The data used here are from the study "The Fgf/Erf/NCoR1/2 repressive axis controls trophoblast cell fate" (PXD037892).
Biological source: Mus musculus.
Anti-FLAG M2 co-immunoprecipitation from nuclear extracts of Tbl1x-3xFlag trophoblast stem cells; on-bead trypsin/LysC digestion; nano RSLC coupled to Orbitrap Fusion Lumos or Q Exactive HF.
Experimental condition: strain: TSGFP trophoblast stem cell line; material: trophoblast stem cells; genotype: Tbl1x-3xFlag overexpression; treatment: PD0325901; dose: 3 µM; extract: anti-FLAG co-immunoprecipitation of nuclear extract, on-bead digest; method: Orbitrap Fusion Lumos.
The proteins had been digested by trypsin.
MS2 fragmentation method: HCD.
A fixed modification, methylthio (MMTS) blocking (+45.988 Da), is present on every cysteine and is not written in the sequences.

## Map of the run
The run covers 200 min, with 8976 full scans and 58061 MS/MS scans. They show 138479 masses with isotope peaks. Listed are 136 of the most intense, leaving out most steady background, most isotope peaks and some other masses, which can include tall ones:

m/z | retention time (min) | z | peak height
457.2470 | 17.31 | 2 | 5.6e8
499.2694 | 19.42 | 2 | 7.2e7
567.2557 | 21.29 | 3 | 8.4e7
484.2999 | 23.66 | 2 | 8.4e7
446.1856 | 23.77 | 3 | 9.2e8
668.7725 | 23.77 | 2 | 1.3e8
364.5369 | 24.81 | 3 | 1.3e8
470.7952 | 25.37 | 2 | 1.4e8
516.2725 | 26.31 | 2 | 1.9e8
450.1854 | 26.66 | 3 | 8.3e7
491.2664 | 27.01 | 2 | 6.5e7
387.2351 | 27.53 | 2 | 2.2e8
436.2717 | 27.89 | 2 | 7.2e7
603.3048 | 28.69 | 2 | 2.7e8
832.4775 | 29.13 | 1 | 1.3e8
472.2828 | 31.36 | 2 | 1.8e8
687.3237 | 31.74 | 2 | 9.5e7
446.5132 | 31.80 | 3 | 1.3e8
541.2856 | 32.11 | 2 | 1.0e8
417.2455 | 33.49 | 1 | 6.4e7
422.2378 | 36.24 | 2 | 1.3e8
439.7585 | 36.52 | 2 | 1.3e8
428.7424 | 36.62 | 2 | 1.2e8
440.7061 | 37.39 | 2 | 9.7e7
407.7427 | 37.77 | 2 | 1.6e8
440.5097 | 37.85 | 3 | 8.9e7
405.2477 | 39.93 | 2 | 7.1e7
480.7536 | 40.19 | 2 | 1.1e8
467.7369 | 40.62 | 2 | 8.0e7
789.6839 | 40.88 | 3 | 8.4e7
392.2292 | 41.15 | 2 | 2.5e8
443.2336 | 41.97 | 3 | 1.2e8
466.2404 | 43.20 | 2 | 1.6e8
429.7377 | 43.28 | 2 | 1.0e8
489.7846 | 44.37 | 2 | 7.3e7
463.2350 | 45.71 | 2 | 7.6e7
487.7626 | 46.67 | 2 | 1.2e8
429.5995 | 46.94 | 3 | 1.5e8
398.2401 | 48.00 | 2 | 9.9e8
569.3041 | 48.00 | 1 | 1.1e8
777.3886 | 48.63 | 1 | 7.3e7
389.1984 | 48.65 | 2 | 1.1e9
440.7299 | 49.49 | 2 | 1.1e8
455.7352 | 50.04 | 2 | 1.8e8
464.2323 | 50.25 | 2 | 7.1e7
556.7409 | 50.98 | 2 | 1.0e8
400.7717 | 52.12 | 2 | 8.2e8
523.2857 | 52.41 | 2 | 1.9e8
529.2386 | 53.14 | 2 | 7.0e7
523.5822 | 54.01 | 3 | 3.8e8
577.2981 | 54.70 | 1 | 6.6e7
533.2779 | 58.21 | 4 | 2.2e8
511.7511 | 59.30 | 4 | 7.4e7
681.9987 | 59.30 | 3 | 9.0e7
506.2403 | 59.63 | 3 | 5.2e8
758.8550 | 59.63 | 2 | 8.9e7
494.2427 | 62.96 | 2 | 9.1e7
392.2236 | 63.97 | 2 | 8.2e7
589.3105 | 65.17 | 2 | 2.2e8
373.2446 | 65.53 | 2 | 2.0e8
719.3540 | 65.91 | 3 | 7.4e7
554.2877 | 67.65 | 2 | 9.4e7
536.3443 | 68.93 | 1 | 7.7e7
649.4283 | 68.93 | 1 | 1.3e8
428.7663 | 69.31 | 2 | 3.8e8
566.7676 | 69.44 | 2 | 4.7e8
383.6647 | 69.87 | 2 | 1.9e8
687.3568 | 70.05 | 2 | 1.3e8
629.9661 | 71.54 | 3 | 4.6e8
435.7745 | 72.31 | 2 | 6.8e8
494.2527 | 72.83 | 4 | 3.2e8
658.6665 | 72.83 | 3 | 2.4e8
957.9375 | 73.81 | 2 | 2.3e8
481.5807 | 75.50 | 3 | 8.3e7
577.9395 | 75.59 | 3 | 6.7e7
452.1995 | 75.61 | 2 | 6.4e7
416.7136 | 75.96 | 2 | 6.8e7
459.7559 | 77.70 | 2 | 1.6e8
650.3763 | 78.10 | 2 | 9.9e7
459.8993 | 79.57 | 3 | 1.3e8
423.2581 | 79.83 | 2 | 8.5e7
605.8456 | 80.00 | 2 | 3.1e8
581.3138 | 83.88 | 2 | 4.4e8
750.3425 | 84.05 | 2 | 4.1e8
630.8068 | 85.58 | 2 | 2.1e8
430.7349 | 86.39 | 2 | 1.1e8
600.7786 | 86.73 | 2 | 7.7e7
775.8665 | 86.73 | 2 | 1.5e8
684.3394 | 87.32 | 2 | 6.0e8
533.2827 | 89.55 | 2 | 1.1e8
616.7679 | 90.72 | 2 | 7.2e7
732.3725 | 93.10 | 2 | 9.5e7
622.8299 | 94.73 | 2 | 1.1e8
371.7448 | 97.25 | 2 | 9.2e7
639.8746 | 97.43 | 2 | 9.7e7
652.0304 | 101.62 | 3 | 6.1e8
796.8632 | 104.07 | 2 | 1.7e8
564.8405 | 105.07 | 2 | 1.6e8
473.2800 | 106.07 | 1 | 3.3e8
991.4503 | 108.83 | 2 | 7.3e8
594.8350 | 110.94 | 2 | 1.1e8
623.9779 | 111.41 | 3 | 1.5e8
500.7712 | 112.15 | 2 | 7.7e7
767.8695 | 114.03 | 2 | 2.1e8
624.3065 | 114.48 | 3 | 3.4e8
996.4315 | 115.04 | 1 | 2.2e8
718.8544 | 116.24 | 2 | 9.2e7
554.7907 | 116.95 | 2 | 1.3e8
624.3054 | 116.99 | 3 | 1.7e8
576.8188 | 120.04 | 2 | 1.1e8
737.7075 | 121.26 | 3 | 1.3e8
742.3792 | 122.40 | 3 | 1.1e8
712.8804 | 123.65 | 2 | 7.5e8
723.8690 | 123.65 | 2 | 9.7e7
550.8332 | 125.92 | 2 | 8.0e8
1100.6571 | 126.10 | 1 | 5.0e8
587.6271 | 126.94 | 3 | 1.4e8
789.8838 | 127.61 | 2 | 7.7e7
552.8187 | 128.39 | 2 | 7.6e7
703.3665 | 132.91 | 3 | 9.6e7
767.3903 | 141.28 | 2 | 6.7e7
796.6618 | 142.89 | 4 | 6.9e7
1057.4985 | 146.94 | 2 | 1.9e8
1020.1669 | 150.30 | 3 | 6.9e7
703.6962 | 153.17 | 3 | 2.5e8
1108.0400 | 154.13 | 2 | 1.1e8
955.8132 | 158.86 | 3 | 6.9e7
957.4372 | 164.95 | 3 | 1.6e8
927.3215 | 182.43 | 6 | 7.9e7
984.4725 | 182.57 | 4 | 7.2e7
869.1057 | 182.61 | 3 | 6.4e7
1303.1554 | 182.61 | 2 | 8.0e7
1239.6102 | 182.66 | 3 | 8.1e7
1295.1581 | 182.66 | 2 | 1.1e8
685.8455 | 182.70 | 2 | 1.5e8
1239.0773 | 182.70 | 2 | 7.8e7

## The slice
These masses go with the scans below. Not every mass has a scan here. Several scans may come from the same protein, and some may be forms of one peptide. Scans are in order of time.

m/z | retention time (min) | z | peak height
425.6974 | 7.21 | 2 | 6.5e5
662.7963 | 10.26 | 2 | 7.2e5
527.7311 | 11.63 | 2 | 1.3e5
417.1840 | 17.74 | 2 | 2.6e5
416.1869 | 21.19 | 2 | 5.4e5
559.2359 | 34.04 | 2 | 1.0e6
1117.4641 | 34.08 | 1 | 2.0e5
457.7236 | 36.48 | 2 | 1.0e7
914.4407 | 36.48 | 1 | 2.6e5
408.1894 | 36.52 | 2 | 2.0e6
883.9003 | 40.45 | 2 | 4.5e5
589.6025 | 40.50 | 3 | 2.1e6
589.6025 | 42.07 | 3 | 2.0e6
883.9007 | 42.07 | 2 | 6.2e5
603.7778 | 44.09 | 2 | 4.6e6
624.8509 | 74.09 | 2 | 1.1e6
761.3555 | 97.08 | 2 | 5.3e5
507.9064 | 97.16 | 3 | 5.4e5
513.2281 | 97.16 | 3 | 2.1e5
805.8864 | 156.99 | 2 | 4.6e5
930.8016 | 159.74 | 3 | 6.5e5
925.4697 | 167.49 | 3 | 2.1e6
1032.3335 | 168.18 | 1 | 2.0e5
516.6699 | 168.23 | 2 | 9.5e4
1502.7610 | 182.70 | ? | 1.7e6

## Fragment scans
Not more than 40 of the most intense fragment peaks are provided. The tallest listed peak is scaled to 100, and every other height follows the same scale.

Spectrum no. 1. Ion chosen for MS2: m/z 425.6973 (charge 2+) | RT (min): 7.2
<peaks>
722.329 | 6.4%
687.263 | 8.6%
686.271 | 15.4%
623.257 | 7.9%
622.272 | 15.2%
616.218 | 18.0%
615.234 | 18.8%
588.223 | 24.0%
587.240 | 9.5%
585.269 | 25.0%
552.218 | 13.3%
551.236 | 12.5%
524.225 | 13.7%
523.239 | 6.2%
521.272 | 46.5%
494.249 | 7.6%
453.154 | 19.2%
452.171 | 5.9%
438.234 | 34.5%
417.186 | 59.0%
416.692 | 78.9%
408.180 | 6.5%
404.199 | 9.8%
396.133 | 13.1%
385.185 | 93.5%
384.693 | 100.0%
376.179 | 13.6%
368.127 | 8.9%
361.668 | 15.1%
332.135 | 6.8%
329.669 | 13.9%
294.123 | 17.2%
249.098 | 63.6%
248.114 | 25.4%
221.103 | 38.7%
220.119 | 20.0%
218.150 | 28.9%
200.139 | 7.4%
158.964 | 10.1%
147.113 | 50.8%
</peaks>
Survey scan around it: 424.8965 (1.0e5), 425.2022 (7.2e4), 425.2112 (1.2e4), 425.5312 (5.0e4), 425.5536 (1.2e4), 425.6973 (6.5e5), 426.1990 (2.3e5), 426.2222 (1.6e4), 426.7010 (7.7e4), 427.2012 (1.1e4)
First choice: QHM[Oxidation]GYAK
Posterior probability: 0.99
What each peak is: y1 147.11, y2 218.15, y4 438.23, y5 585.27, y6 722.33, y6++ 361.67, y2-H2O 200.14, y5-CH4SO 521.27, y6-CH4SO++ 329.67, b2-H2O 248.11, b2-NH3 249.10, b3-NH3 396.13, b4-H2O 452.17, b4-NH3 453.15, b5-H2O 615.23, b5-NH3 616.22, b6-H2O 686.27, parent-H2O++ 416.69, parent-NH3++ 417.19, internal-M[Oxidation]GY 368.13

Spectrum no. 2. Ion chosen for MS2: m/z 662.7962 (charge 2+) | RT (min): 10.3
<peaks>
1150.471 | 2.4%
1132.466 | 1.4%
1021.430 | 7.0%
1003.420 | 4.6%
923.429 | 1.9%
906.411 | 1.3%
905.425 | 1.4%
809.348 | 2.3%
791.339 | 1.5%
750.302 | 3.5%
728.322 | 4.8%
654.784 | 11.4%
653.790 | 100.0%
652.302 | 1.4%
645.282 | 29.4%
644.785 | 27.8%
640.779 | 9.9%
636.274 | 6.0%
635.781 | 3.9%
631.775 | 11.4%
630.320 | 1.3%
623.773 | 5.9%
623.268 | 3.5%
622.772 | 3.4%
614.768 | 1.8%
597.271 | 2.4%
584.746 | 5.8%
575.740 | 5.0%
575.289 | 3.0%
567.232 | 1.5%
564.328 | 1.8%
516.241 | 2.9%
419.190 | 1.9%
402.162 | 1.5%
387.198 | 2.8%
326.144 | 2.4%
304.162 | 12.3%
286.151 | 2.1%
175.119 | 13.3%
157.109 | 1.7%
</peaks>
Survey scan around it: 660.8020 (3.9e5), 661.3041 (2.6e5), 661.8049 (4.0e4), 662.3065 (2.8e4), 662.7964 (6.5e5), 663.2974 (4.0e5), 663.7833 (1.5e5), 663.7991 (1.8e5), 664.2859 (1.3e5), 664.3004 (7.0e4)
First choice: RTEEPDRDER with a sodium ion in place of a proton (+21.982 Da) (unlocalised)
Posterior probability: 0.90
What each peak is: y1 175.12, y2 304.16, y3 419.19, y4 575.29, y6 809.35, y9++ 584.75, b3 387.20, b4 516.24, b6 750.30, b7 906.41, b8 1021.43, b9 1150.47, b9++ 575.74, y1-H2O 157.11, y2-H2O 286.15, y3-NH3 402.16, y6-H2O 791.34, b8-H2O 1003.42, b9-H2O 1132.47, b9-NH3++ 567.23, parent-H2O++ 653.79

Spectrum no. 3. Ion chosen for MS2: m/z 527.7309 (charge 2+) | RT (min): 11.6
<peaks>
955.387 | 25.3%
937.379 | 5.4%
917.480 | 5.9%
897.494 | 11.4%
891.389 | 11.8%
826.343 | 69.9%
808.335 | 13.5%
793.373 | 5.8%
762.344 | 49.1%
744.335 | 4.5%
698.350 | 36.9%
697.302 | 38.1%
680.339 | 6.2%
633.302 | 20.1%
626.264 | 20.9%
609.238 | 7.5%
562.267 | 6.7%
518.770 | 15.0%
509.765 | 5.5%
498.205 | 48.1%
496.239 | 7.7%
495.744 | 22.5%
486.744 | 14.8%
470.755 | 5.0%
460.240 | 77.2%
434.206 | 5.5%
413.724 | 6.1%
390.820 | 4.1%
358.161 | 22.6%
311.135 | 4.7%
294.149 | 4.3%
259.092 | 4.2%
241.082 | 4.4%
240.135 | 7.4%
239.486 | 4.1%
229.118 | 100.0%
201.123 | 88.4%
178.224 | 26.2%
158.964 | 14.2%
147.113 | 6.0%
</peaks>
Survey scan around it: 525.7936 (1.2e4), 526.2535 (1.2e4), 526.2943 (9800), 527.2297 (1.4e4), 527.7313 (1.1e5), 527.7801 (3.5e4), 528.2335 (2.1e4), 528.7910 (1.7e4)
First choice: VEEAQGM[Oxidation]M[Oxidation]K
Posterior probability: 0.99
What each peak is: y1 147.11, y2 294.15, y4 498.21, y5 626.26, y6 697.30, y7 826.34, y8 955.39, b2 229.12, b3 358.16, y4-CH4SO 434.21, y5-CH4SO 562.27, y5-NH3 609.24, y6-CH4SO 633.30, y7-CH4SO 762.34, y7-H2O 808.34, y8-CH4SO 891.39, y8-H2O 937.38, a2 201.12, internal-EE-H2O 241.08, internal-EE 259.09

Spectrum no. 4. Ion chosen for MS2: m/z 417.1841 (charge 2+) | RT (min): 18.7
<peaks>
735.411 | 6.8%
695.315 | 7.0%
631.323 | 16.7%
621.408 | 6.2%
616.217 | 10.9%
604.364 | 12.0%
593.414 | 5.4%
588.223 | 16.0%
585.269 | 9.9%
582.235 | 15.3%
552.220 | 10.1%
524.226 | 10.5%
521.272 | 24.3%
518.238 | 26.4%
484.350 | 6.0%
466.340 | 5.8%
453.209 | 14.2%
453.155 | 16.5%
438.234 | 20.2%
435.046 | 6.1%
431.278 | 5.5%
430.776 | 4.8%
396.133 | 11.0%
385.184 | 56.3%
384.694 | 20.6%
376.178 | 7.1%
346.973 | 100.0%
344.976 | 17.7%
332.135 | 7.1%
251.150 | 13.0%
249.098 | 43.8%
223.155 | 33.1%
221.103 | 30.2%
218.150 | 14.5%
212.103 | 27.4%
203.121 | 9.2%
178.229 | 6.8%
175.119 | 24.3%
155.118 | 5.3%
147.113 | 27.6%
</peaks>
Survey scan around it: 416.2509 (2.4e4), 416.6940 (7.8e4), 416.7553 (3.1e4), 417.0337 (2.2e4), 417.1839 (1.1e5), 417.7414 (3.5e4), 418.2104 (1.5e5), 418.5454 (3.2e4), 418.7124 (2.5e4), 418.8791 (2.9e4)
Compared with scan 1, this peptide measures about 17.03 Da lighter. Recurring here: that scan's y1, y2, y4 and y5.
First choice: [Gln->pyro-Glu]-QHM[Oxidation]GYAK
Posterior probability: 0.99
What each peak is: y1 147.11, y2 218.15, y4 438.23, y5 585.27, b2 249.10, b3 396.13, b4 453.16, b5 616.22, y5-CH4SO 521.27, b3-CH4SO 332.14, b5-CH4SO 552.22, a2 221.10, a5 588.22, parent-CH4SO++ 385.18

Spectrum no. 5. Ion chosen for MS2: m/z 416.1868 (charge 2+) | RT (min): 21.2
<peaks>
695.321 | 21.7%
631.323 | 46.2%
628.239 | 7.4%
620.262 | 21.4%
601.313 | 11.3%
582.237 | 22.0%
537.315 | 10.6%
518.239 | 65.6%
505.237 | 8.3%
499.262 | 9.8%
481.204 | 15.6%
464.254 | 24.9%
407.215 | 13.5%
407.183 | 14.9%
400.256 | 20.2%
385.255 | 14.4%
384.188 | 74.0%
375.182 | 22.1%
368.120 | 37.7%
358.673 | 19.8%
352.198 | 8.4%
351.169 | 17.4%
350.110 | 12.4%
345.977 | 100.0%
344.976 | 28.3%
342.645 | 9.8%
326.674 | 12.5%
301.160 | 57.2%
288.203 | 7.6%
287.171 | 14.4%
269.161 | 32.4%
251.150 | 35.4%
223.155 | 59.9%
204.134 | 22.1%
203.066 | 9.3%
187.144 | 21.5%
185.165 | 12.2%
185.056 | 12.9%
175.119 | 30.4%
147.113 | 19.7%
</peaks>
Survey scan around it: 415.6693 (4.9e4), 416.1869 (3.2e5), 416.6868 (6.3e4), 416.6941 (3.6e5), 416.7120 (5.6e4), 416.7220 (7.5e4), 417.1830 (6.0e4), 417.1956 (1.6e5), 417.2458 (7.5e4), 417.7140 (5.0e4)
First choice: DDHLM[Oxidation]GK
Posterior probability: 0.99
What each peak is: y1 147.11, y2 204.13, y3 351.17, y4 464.25, y5 601.31, y5++ 301.16, y6++ 358.67, b3 368.12, b4 481.20, b5 628.24, y3-CH4SO 287.17, y4-CH4SO 400.26, y5-CH4SO 537.32, y5-CH4SO++ 269.16, y6-CH4SO++ 326.67, b3-H2O 350.11, a2 203.07, parent-CH4SO++ 384.19, parent-H2O++ 407.18

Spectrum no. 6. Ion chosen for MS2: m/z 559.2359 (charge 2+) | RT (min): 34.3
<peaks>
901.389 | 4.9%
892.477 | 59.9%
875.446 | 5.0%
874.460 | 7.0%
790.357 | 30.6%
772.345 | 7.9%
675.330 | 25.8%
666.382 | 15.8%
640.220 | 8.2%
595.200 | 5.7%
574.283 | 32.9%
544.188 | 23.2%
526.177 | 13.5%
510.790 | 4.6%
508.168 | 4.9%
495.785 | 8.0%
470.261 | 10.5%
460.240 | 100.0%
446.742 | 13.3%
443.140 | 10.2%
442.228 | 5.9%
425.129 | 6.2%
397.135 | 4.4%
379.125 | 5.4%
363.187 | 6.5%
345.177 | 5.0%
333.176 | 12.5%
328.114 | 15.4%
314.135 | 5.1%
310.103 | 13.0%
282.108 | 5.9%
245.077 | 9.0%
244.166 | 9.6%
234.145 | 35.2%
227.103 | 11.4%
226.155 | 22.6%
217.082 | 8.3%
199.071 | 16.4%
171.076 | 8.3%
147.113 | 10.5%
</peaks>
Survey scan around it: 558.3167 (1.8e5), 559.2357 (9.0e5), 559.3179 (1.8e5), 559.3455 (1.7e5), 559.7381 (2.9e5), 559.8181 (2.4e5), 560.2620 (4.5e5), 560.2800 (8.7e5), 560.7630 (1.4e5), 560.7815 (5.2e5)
First choice: [Gln->pyro-Glu]-QSEDTNPESK
Posterior probability: 0.99
What each peak is: y1 147.11, y2 234.15, y3 363.19, y4 460.24, y5 574.28, y6 675.33, y7 790.36, b2 199.07, b3 328.11, b4 443.14, b5 544.19, y3-H2O 345.18, y4-H2O 442.23, y7-H2O 772.35, y8-H2O 901.39, b3-H2O 310.10, b4-H2O 425.13, b5-H2O 526.18, b6-H2O 640.22, a2 171.08, internal-SE 217.08, internal-PE 227.10, internal-ED 245.08, internal-PES 314.14

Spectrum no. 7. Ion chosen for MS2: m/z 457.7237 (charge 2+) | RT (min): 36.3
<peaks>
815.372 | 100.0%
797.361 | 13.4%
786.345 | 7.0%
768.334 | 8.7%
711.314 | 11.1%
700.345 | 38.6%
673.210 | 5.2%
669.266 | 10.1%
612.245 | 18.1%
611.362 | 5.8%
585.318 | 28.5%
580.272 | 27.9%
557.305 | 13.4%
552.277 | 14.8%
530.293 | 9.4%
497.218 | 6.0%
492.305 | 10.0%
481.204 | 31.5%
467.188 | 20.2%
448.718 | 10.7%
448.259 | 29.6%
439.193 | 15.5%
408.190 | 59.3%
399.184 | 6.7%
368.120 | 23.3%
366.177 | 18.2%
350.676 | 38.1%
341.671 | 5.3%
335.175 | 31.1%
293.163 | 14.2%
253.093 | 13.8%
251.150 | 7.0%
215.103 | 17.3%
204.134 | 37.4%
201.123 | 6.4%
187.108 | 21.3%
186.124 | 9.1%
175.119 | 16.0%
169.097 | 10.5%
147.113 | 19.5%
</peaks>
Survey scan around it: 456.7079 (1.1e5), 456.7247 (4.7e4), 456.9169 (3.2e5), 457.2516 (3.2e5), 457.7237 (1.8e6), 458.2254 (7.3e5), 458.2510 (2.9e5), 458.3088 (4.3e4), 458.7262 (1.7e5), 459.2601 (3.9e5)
Relative to scan 5, this peptide measures about 83.07 Da heavier. The peaks in common include that scan's y1 and y2. Shifted by that mass: scan 5's b5 to 711.31 (b6 here).
First choice: VDDHLMGK
Posterior probability: 0.99
What each peak is: y1 147.11, y2 204.13, y3 335.18, y4 448.26, y5 585.32, y5++ 293.16, y6 700.35, y6++ 350.68, y7 815.37, y7++ 408.19, b2 215.10, b4 467.19, b5 580.27, b6 711.31, b7 768.33, y2-H2O 186.12, y6-H2O++ 341.67, y7-H2O 797.36, y7-H2O++ 399.18, a2 187.11, a4 439.19, a5 552.28, parent-H2O++ 448.72, internal-HL 251.15, internal-DH 253.09, internal-DHL 366.18, internal-DDH 368.12, internal-DDHL 481.20, internal-DHLM 497.22

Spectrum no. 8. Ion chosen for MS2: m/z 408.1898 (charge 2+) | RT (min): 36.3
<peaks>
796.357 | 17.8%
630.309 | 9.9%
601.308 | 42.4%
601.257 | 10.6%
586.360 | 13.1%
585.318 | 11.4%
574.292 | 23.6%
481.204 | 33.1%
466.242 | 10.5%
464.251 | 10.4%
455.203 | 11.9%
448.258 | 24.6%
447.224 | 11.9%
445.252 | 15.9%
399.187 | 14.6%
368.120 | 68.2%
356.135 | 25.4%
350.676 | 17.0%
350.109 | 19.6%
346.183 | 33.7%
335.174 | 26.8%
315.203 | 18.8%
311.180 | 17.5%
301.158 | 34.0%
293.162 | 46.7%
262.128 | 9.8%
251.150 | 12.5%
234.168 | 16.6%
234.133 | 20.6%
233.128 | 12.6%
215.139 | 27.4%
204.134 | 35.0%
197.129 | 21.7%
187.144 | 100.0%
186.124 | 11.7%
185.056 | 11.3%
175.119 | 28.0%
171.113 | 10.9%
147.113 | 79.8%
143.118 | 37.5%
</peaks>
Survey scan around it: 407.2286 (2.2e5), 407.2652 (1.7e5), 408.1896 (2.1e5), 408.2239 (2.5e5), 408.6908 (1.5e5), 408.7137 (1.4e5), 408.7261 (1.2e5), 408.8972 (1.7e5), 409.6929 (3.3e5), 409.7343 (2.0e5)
Against scan 5, this peptide measures about 15.99 Da lighter. The peaks in common include scan 5's b3, b4, y1 and y2. Shifted by that mass, divided by the ion's charge: scan 5's y3 to 335.17, y4 to 448.26, y5 to 585.32, y5++ to 293.16, y6++ to 350.68.
First choice: DDHLMGK
Posterior probability: 0.99
What each peak is: y1 147.11, y2 204.13, y3 335.17, y4 448.26, y5 585.32, y5++ 293.16, y6++ 350.68, b3 368.12, b4 481.20, y2-H2O 186.12, b3-H2O 350.11, parent-H2O++ 399.19

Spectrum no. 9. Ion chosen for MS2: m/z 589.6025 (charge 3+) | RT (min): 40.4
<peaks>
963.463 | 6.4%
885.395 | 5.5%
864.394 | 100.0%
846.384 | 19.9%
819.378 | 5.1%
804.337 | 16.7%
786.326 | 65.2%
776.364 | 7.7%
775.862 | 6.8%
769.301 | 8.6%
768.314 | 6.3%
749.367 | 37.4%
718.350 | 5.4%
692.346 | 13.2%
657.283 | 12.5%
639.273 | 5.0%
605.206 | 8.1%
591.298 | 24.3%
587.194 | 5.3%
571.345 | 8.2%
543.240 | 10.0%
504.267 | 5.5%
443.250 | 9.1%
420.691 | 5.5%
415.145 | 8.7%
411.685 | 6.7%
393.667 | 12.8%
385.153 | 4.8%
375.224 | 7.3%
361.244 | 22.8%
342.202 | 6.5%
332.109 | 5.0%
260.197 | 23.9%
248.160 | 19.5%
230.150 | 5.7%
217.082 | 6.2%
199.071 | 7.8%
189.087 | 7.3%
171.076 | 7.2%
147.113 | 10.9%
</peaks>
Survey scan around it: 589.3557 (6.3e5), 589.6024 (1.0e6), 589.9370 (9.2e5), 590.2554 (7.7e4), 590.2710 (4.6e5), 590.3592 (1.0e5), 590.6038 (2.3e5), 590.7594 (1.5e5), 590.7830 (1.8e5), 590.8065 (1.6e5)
First choice: ESDTKNEVN[Deamidated]GTSEDIK
Posterior probability: 0.99
What each peak is: y1 147.11, y2 260.20, y3 375.22, y4 504.27, y5 591.30, y6 692.35, y7 749.37, y8 864.39, y9 963.46, y13++ 718.35, y14++ 775.86, y15++ 819.38, b2 217.08, b3 332.11, b7 804.34, y8-H2O 846.38, b2-H2O 199.07, b4-H2O 415.15, b5-H2O 543.24, b6-H2O 657.28, b7-H2O 786.33, b7-H2O++ 393.67, b8-H2O 885.40, a2 189.09, internal-TK 230.15, y14++ isotope 776.36

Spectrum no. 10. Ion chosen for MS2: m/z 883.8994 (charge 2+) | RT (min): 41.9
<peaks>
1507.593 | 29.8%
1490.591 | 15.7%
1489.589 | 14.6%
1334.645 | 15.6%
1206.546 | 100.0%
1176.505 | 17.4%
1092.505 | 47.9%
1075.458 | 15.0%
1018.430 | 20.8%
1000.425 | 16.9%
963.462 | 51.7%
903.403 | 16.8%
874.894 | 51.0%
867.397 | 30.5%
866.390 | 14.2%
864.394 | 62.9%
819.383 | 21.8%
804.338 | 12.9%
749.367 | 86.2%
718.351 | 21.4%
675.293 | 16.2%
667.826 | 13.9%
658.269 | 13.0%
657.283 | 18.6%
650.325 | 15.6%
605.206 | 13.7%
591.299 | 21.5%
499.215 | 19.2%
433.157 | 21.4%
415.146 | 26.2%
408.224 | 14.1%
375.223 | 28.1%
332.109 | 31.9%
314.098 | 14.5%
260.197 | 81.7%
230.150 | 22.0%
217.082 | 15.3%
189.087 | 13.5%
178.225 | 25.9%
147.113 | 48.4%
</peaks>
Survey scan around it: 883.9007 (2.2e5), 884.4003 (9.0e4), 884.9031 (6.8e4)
Same neutral mass as scan 9, at another charge, but 2 min later. Shared peaks include scan 9's y2, y3, y5, y7, y8, y9, y13++ and y15++.
First choice: ESDTKNEVN[Deamidated]GTSEDIK
Posterior probability: 0.99
What each peak is: y1 147.11, y2 260.20, y3 375.22, y5 591.30, y7 749.37, y8 864.39, y9 963.46, y10 1092.51, y11 1206.55, y12 1334.65, y12++ 667.83, y13++ 718.35, y15++ 819.38, b2 217.08, b3 332.11, b4 433.16, b6 675.29, b7 804.34, b8 903.40, b9 1018.43, b10 1075.46, b11 1176.51, b14 1507.59, b3-H2O 314.10, b4-H2O 415.15, b6-H2O 657.28, b6-NH3 658.27, b9-H2O 1000.43, b14-H2O 1489.59, a2 189.09, parent-H2O++ 874.89, internal-TK 230.15, b14-H2O isotope 1490.59

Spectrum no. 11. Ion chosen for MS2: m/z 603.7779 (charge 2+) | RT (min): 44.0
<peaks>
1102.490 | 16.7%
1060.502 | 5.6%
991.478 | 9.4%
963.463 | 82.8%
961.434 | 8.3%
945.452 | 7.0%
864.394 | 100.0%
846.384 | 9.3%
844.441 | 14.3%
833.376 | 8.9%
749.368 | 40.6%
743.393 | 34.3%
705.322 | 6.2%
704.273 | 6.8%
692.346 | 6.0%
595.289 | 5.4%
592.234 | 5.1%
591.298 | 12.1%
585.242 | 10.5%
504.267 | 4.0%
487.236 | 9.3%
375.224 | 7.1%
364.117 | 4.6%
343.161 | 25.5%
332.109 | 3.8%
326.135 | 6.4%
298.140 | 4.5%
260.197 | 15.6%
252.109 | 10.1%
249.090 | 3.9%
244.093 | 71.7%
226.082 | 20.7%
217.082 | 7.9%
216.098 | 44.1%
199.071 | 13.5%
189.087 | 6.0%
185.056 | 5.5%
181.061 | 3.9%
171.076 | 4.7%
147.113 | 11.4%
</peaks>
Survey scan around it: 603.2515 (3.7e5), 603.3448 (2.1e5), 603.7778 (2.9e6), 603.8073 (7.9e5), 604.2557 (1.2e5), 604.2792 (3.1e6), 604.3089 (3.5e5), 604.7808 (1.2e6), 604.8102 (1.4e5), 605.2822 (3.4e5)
Compared with scan 10, this peptide measures about 560.24 Da lighter. The peaks in common include that scan's y1, y2, y3, y5, y7, y8 and y9. Moved by the same mass: scan 10's b7 to 244.09 (b2 here), b8 to 343.16 (b3 here).
First choice: NEVN[Deamidated]GTSEDIK
Posterior probability: 0.99
What each peak is: y1 147.11, y2 260.20, y3 375.22, y4 504.27, y5 591.30, y6 692.35, y7 749.37, y8 864.39, y9 963.46, b2 244.09, b3 343.16, y4-NH3 487.24, y8-H2O 846.38, y9-H2O 945.45, b2-H2O 226.08, b3-NH3 326.14, a2 216.10, internal-TS-H2O 171.08, internal-TS 189.09, internal-SE-H2O 199.07, internal-SE 217.08, internal-SED 332.11

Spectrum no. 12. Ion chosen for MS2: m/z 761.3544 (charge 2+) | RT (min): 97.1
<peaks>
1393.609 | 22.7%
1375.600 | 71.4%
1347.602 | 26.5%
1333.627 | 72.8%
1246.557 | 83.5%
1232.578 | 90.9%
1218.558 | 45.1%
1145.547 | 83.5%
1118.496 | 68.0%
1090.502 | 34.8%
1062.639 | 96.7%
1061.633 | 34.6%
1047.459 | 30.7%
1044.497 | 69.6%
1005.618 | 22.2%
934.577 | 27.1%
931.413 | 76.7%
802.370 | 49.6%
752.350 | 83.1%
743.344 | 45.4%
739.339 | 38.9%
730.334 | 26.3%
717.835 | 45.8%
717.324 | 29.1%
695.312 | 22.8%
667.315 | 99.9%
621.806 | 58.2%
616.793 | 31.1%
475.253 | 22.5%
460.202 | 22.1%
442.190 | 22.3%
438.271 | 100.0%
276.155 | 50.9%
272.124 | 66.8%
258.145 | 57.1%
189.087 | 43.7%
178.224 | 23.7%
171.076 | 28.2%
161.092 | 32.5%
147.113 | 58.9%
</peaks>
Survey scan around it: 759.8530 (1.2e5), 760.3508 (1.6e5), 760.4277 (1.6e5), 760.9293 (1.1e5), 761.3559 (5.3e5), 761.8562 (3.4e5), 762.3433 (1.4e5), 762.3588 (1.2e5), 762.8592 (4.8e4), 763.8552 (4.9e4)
First choice: STTSTIESFAAQEK and a sodium ion in place of a proton (+21.982 Da), position not fixed by the fragments
Posterior probability: 0.90
What each peak is: y1 147.11, y2 276.16, y4 475.25, y8 931.41, y9 1044.50, y10 1145.55, y11 1232.58, y11++ 616.79, y12 1333.63, y12++ 667.32, y13++ 717.84, b2 189.09, b10 1047.46, b11 1118.50, b12 1246.56, b13 1375.60, y2-H2O 258.15, b2-H2O 171.08, b3-H2O 272.12, b5-H2O 460.20, a2 161.09, a11 1090.50, a12 1218.56, a13 1347.60, parent-H2O++ 752.35

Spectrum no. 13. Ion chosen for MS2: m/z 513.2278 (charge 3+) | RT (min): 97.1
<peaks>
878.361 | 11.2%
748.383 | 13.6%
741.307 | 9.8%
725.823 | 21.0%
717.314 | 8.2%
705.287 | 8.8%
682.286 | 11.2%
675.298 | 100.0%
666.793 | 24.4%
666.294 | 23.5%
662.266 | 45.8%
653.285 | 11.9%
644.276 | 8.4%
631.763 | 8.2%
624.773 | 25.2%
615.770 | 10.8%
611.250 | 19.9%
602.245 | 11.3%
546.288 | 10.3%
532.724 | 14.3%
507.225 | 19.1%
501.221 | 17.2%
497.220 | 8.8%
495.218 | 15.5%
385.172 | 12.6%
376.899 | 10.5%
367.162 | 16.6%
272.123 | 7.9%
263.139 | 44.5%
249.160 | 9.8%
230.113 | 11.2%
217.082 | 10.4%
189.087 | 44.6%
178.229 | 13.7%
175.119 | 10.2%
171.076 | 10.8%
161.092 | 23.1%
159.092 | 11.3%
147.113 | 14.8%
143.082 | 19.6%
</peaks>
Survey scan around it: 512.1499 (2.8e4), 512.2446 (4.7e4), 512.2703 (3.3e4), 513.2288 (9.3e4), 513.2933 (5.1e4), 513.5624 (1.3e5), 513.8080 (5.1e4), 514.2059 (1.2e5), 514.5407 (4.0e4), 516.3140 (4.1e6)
First choice: STTSTIESFAAQEK + a calcium ion in place of two protons (+37.947 Da) (site open)
Posterior probability: 0.40
Next best: none of these - 0.60
What each peak is: y1 147.11, y5 546.29, y11++ 624.77, y12++ 675.30, y13++ 725.82, b2 189.09, y11-H2O++ 615.77, y12-H2O++ 666.29, y13-NH3++ 717.31, b2-H2O 171.08, b3-H2O 272.12, a2 161.09, parent-H2O+++ 507.23, internal-AA 143.08, y12-H2O++ isotope 666.79

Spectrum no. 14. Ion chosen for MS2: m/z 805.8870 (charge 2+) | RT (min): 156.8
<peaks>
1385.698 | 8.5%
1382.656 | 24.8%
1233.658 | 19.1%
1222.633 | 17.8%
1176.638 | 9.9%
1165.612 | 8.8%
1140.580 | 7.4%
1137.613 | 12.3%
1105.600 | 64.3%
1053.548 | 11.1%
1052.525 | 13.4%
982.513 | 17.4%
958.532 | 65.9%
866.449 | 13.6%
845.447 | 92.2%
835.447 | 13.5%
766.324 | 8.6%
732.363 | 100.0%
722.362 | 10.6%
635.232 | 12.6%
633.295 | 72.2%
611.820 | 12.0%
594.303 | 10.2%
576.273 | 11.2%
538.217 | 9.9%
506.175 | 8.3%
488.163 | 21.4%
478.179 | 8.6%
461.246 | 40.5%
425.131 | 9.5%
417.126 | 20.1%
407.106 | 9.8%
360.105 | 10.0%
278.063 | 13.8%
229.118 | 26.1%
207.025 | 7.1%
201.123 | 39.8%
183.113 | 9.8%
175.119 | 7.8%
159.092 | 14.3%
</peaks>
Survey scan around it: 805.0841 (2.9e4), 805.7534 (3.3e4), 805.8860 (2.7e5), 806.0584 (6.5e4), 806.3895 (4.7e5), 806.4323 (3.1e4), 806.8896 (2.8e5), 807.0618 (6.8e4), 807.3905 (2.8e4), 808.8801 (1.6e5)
First choice: EVCGAFLIVGDAQSR
Posterior probability: 0.99
What each peak is: y1 175.12, y4 461.25, y5 576.27, y6 633.30, y7 732.36, y8 845.45, y9 958.53, y10 1105.60, y11 1176.64, y12 1233.66, y13 1382.66, b2 229.12, b5 506.18, b7 766.32, b3-H2O 360.11, b4-H2O 417.13, b5-H2O 488.16, b6-H2O 635.23, a2 201.12, a5 478.18, internal-CG 207.03, internal-CGA 278.06, internal-CGAF 425.13

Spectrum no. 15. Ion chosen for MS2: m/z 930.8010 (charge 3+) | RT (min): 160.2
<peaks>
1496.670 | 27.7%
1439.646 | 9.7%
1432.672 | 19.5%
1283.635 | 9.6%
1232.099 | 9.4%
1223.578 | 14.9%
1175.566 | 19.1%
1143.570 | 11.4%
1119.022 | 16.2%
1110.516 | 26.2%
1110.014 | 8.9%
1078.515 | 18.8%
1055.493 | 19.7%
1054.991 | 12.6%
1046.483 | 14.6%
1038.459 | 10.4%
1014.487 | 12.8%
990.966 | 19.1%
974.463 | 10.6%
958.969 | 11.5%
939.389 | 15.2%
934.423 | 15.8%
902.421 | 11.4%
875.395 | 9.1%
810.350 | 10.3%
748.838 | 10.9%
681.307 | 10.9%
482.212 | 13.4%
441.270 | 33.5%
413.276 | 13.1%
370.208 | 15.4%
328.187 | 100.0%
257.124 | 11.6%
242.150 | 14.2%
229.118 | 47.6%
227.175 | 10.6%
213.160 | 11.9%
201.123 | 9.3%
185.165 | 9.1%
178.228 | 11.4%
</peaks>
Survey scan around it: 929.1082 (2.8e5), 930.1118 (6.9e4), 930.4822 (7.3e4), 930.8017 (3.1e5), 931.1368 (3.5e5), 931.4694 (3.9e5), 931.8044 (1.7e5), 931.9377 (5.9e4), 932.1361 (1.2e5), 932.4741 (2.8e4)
First choice: IDVLLQQIEELGSEGKVEEAQGMM[Oxidation]K
Posterior probability: 0.50
Next best: IDVLLQQIEELGSEGKVEEAQGM[Oxidation]MK - 0.50
Positional isomers that this scan does not fully resolve.
What each peak is for the first candidate: y4 482.21, y6 681.31, y7 810.35, y8 939.39, y9 1038.46, y11 1223.58, y13 1439.65, y14 1496.67, y14++ 748.84, y17++ 934.42, y18++ 990.97, y19++ 1054.99, y20++ 1119.02, y21++ 1175.57, y22++ 1232.10, b2 229.12, b3 328.19, b4 441.27, y8-CH4SO 875.40, y9-CH4SO 974.46, y14-CH4SO 1432.67, y17-CH4SO++ 902.42, y18-CH4SO++ 958.97, y19-NH3++ 1046.48, y20-H2O++ 1110.01, y20-NH3++ 1110.52, y21-CH4SO++ 1143.57, a2 201.12, a4 413.28, internal-VL-CO 185.17, internal-VL 213.16, internal-LL 227.18, internal-LQ 242.15, internal-QQ 257.12, internal-LQQ 370.21, y19++ isotope 1055.49

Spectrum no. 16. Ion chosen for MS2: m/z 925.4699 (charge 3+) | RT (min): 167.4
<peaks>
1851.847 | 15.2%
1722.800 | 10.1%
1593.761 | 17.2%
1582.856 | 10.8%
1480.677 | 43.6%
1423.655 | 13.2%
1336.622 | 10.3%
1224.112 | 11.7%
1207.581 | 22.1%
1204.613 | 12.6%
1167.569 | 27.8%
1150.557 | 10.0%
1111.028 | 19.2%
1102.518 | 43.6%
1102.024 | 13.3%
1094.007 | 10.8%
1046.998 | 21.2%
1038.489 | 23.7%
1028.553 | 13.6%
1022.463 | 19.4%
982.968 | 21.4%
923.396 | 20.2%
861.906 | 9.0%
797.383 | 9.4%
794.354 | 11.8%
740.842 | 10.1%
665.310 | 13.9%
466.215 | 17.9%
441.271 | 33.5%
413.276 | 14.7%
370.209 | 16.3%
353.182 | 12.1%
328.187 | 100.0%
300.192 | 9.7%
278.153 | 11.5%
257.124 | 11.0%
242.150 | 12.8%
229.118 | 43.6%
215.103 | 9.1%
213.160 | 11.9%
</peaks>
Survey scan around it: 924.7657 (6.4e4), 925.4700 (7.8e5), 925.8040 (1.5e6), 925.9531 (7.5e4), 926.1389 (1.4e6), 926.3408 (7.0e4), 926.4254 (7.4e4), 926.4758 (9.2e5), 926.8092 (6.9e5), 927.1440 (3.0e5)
First choice: IDVLLQQIEELGSEGKVEEAQGMMK
Posterior probability: 0.99
What each peak is: y2 278.15, y4 466.22, y6 665.31, y7 794.35, y8 923.40, y9 1022.46, y10 1150.56, y11 1207.58, y12 1336.62, y13 1423.66, y14 1480.68, y14++ 740.84, y15 1593.76, y15++ 797.38, y16 1722.80, y16++ 861.91, y17 1851.85, y18++ 982.97, y19++ 1047.00, y20++ 1111.03, y21++ 1167.57, y22++ 1224.11, b2 229.12, b3 328.19, b4 441.27, y19-NH3++ 1038.49, y20-H2O++ 1102.02, y20-NH3++ 1102.52, a3 300.19, a4 413.28, internal-VL 213.16, internal-DV 215.10, internal-LQ 242.15, internal-QQ 257.12, internal-LQQ 370.21

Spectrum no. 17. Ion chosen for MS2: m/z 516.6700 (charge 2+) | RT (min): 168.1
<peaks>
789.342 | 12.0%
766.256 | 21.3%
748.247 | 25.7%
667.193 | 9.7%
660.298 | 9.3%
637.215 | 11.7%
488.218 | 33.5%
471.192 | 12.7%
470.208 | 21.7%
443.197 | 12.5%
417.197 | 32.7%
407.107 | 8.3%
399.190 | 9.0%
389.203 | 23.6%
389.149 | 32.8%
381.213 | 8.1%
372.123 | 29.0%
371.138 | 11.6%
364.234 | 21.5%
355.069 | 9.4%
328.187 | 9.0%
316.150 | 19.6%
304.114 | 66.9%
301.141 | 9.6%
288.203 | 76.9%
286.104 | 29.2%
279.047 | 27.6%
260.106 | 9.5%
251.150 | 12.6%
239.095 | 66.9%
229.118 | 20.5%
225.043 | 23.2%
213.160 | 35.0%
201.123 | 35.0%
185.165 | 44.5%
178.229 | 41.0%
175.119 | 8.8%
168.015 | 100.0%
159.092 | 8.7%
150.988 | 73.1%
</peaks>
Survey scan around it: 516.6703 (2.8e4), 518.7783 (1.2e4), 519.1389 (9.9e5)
First choice: QMEVCEVC
Posterior probability: 0.99
What each peak is: y1 168.02, b2 260.11, b3 389.15, b4 488.22, b5 637.22, b6 766.26, b3-H2O 371.14, b3-NH3 372.12, b4-H2O 470.21, b4-NH3 471.19, b6-H2O 748.25

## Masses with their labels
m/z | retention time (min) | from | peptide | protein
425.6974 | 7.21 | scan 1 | QHM[Oxidation]GYAK | Luc7l3
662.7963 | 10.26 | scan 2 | RTEEPDRDER with a sodium ion in place of a proton (+21.982 Da) (unlocalised) | Luc7l3
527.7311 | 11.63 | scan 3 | VEEAQGM[Oxidation]M[Oxidation]K | Luc7l3
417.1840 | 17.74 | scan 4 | [Gln->pyro-Glu]-QHM[Oxidation]GYAK | Luc7l3
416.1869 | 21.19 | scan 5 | DDHLM[Oxidation]GK | Luc7l3
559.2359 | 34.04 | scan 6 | [Gln->pyro-Glu]-QSEDTNPESK | Luc7l3
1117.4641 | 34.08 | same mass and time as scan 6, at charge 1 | [Gln->pyro-Glu]-QSEDTNPESK | Luc7l3
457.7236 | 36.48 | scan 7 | VDDHLMGK | Luc7l3
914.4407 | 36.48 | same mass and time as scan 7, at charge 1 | VDDHLMGK | Luc7l3
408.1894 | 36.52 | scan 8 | DDHLMGK | Luc7l3
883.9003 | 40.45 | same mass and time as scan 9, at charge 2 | ESDTKNEVN[Deamidated]GTSEDIK | Luc7l3
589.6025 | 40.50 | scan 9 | ESDTKNEVN[Deamidated]GTSEDIK | Luc7l3
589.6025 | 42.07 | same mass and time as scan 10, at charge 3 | ESDTKNEVN[Deamidated]GTSEDIK | Luc7l3
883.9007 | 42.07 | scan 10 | ESDTKNEVN[Deamidated]GTSEDIK | Luc7l3
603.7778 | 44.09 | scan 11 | NEVN[Deamidated]GTSEDIK | Luc7l3
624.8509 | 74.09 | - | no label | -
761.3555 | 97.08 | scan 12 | STTSTIESFAAQEK with a sodium ion in place of a proton (+21.982 Da); the site is not settled | Luc7l3
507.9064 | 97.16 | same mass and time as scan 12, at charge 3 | STTSTIESFAAQEK with a sodium ion in place of a proton (+21.982 Da) (unlocalised) | Luc7l3
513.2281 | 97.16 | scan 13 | STTSTIESFAAQEK and a calcium ion in place of two protons (+37.947 Da), position not fixed by the fragments (only a guess) | Luc7l3, if the peptide is right
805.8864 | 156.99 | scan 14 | EVCGAFLIVGDAQSR | Luc7l3
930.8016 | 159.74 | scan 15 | IDVLLQQIEELGSEGKVEEAQGMM[Oxidation]K (site uncertain) | Luc7l3
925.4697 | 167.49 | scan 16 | IDVLLQQIEELGSEGKVEEAQGMMK | Luc7l3
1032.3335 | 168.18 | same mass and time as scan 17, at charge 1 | QMEVCEVC | Luc7l3
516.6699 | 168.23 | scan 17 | QMEVCEVC | Luc7l3
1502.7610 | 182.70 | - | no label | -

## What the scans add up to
- Scans 1, 2, 3, 4, 5, 6, 7, 8, 9, 10, 11, 12, 14, 15, 16 and 17: 12 peptides of Luc7-like protein 3 (Luc7l3, Q5SUF2). These scans cover residues 136-160, 174-222, 237-246 and 399-424 of its 432 residues. Scan 13 may belong here too.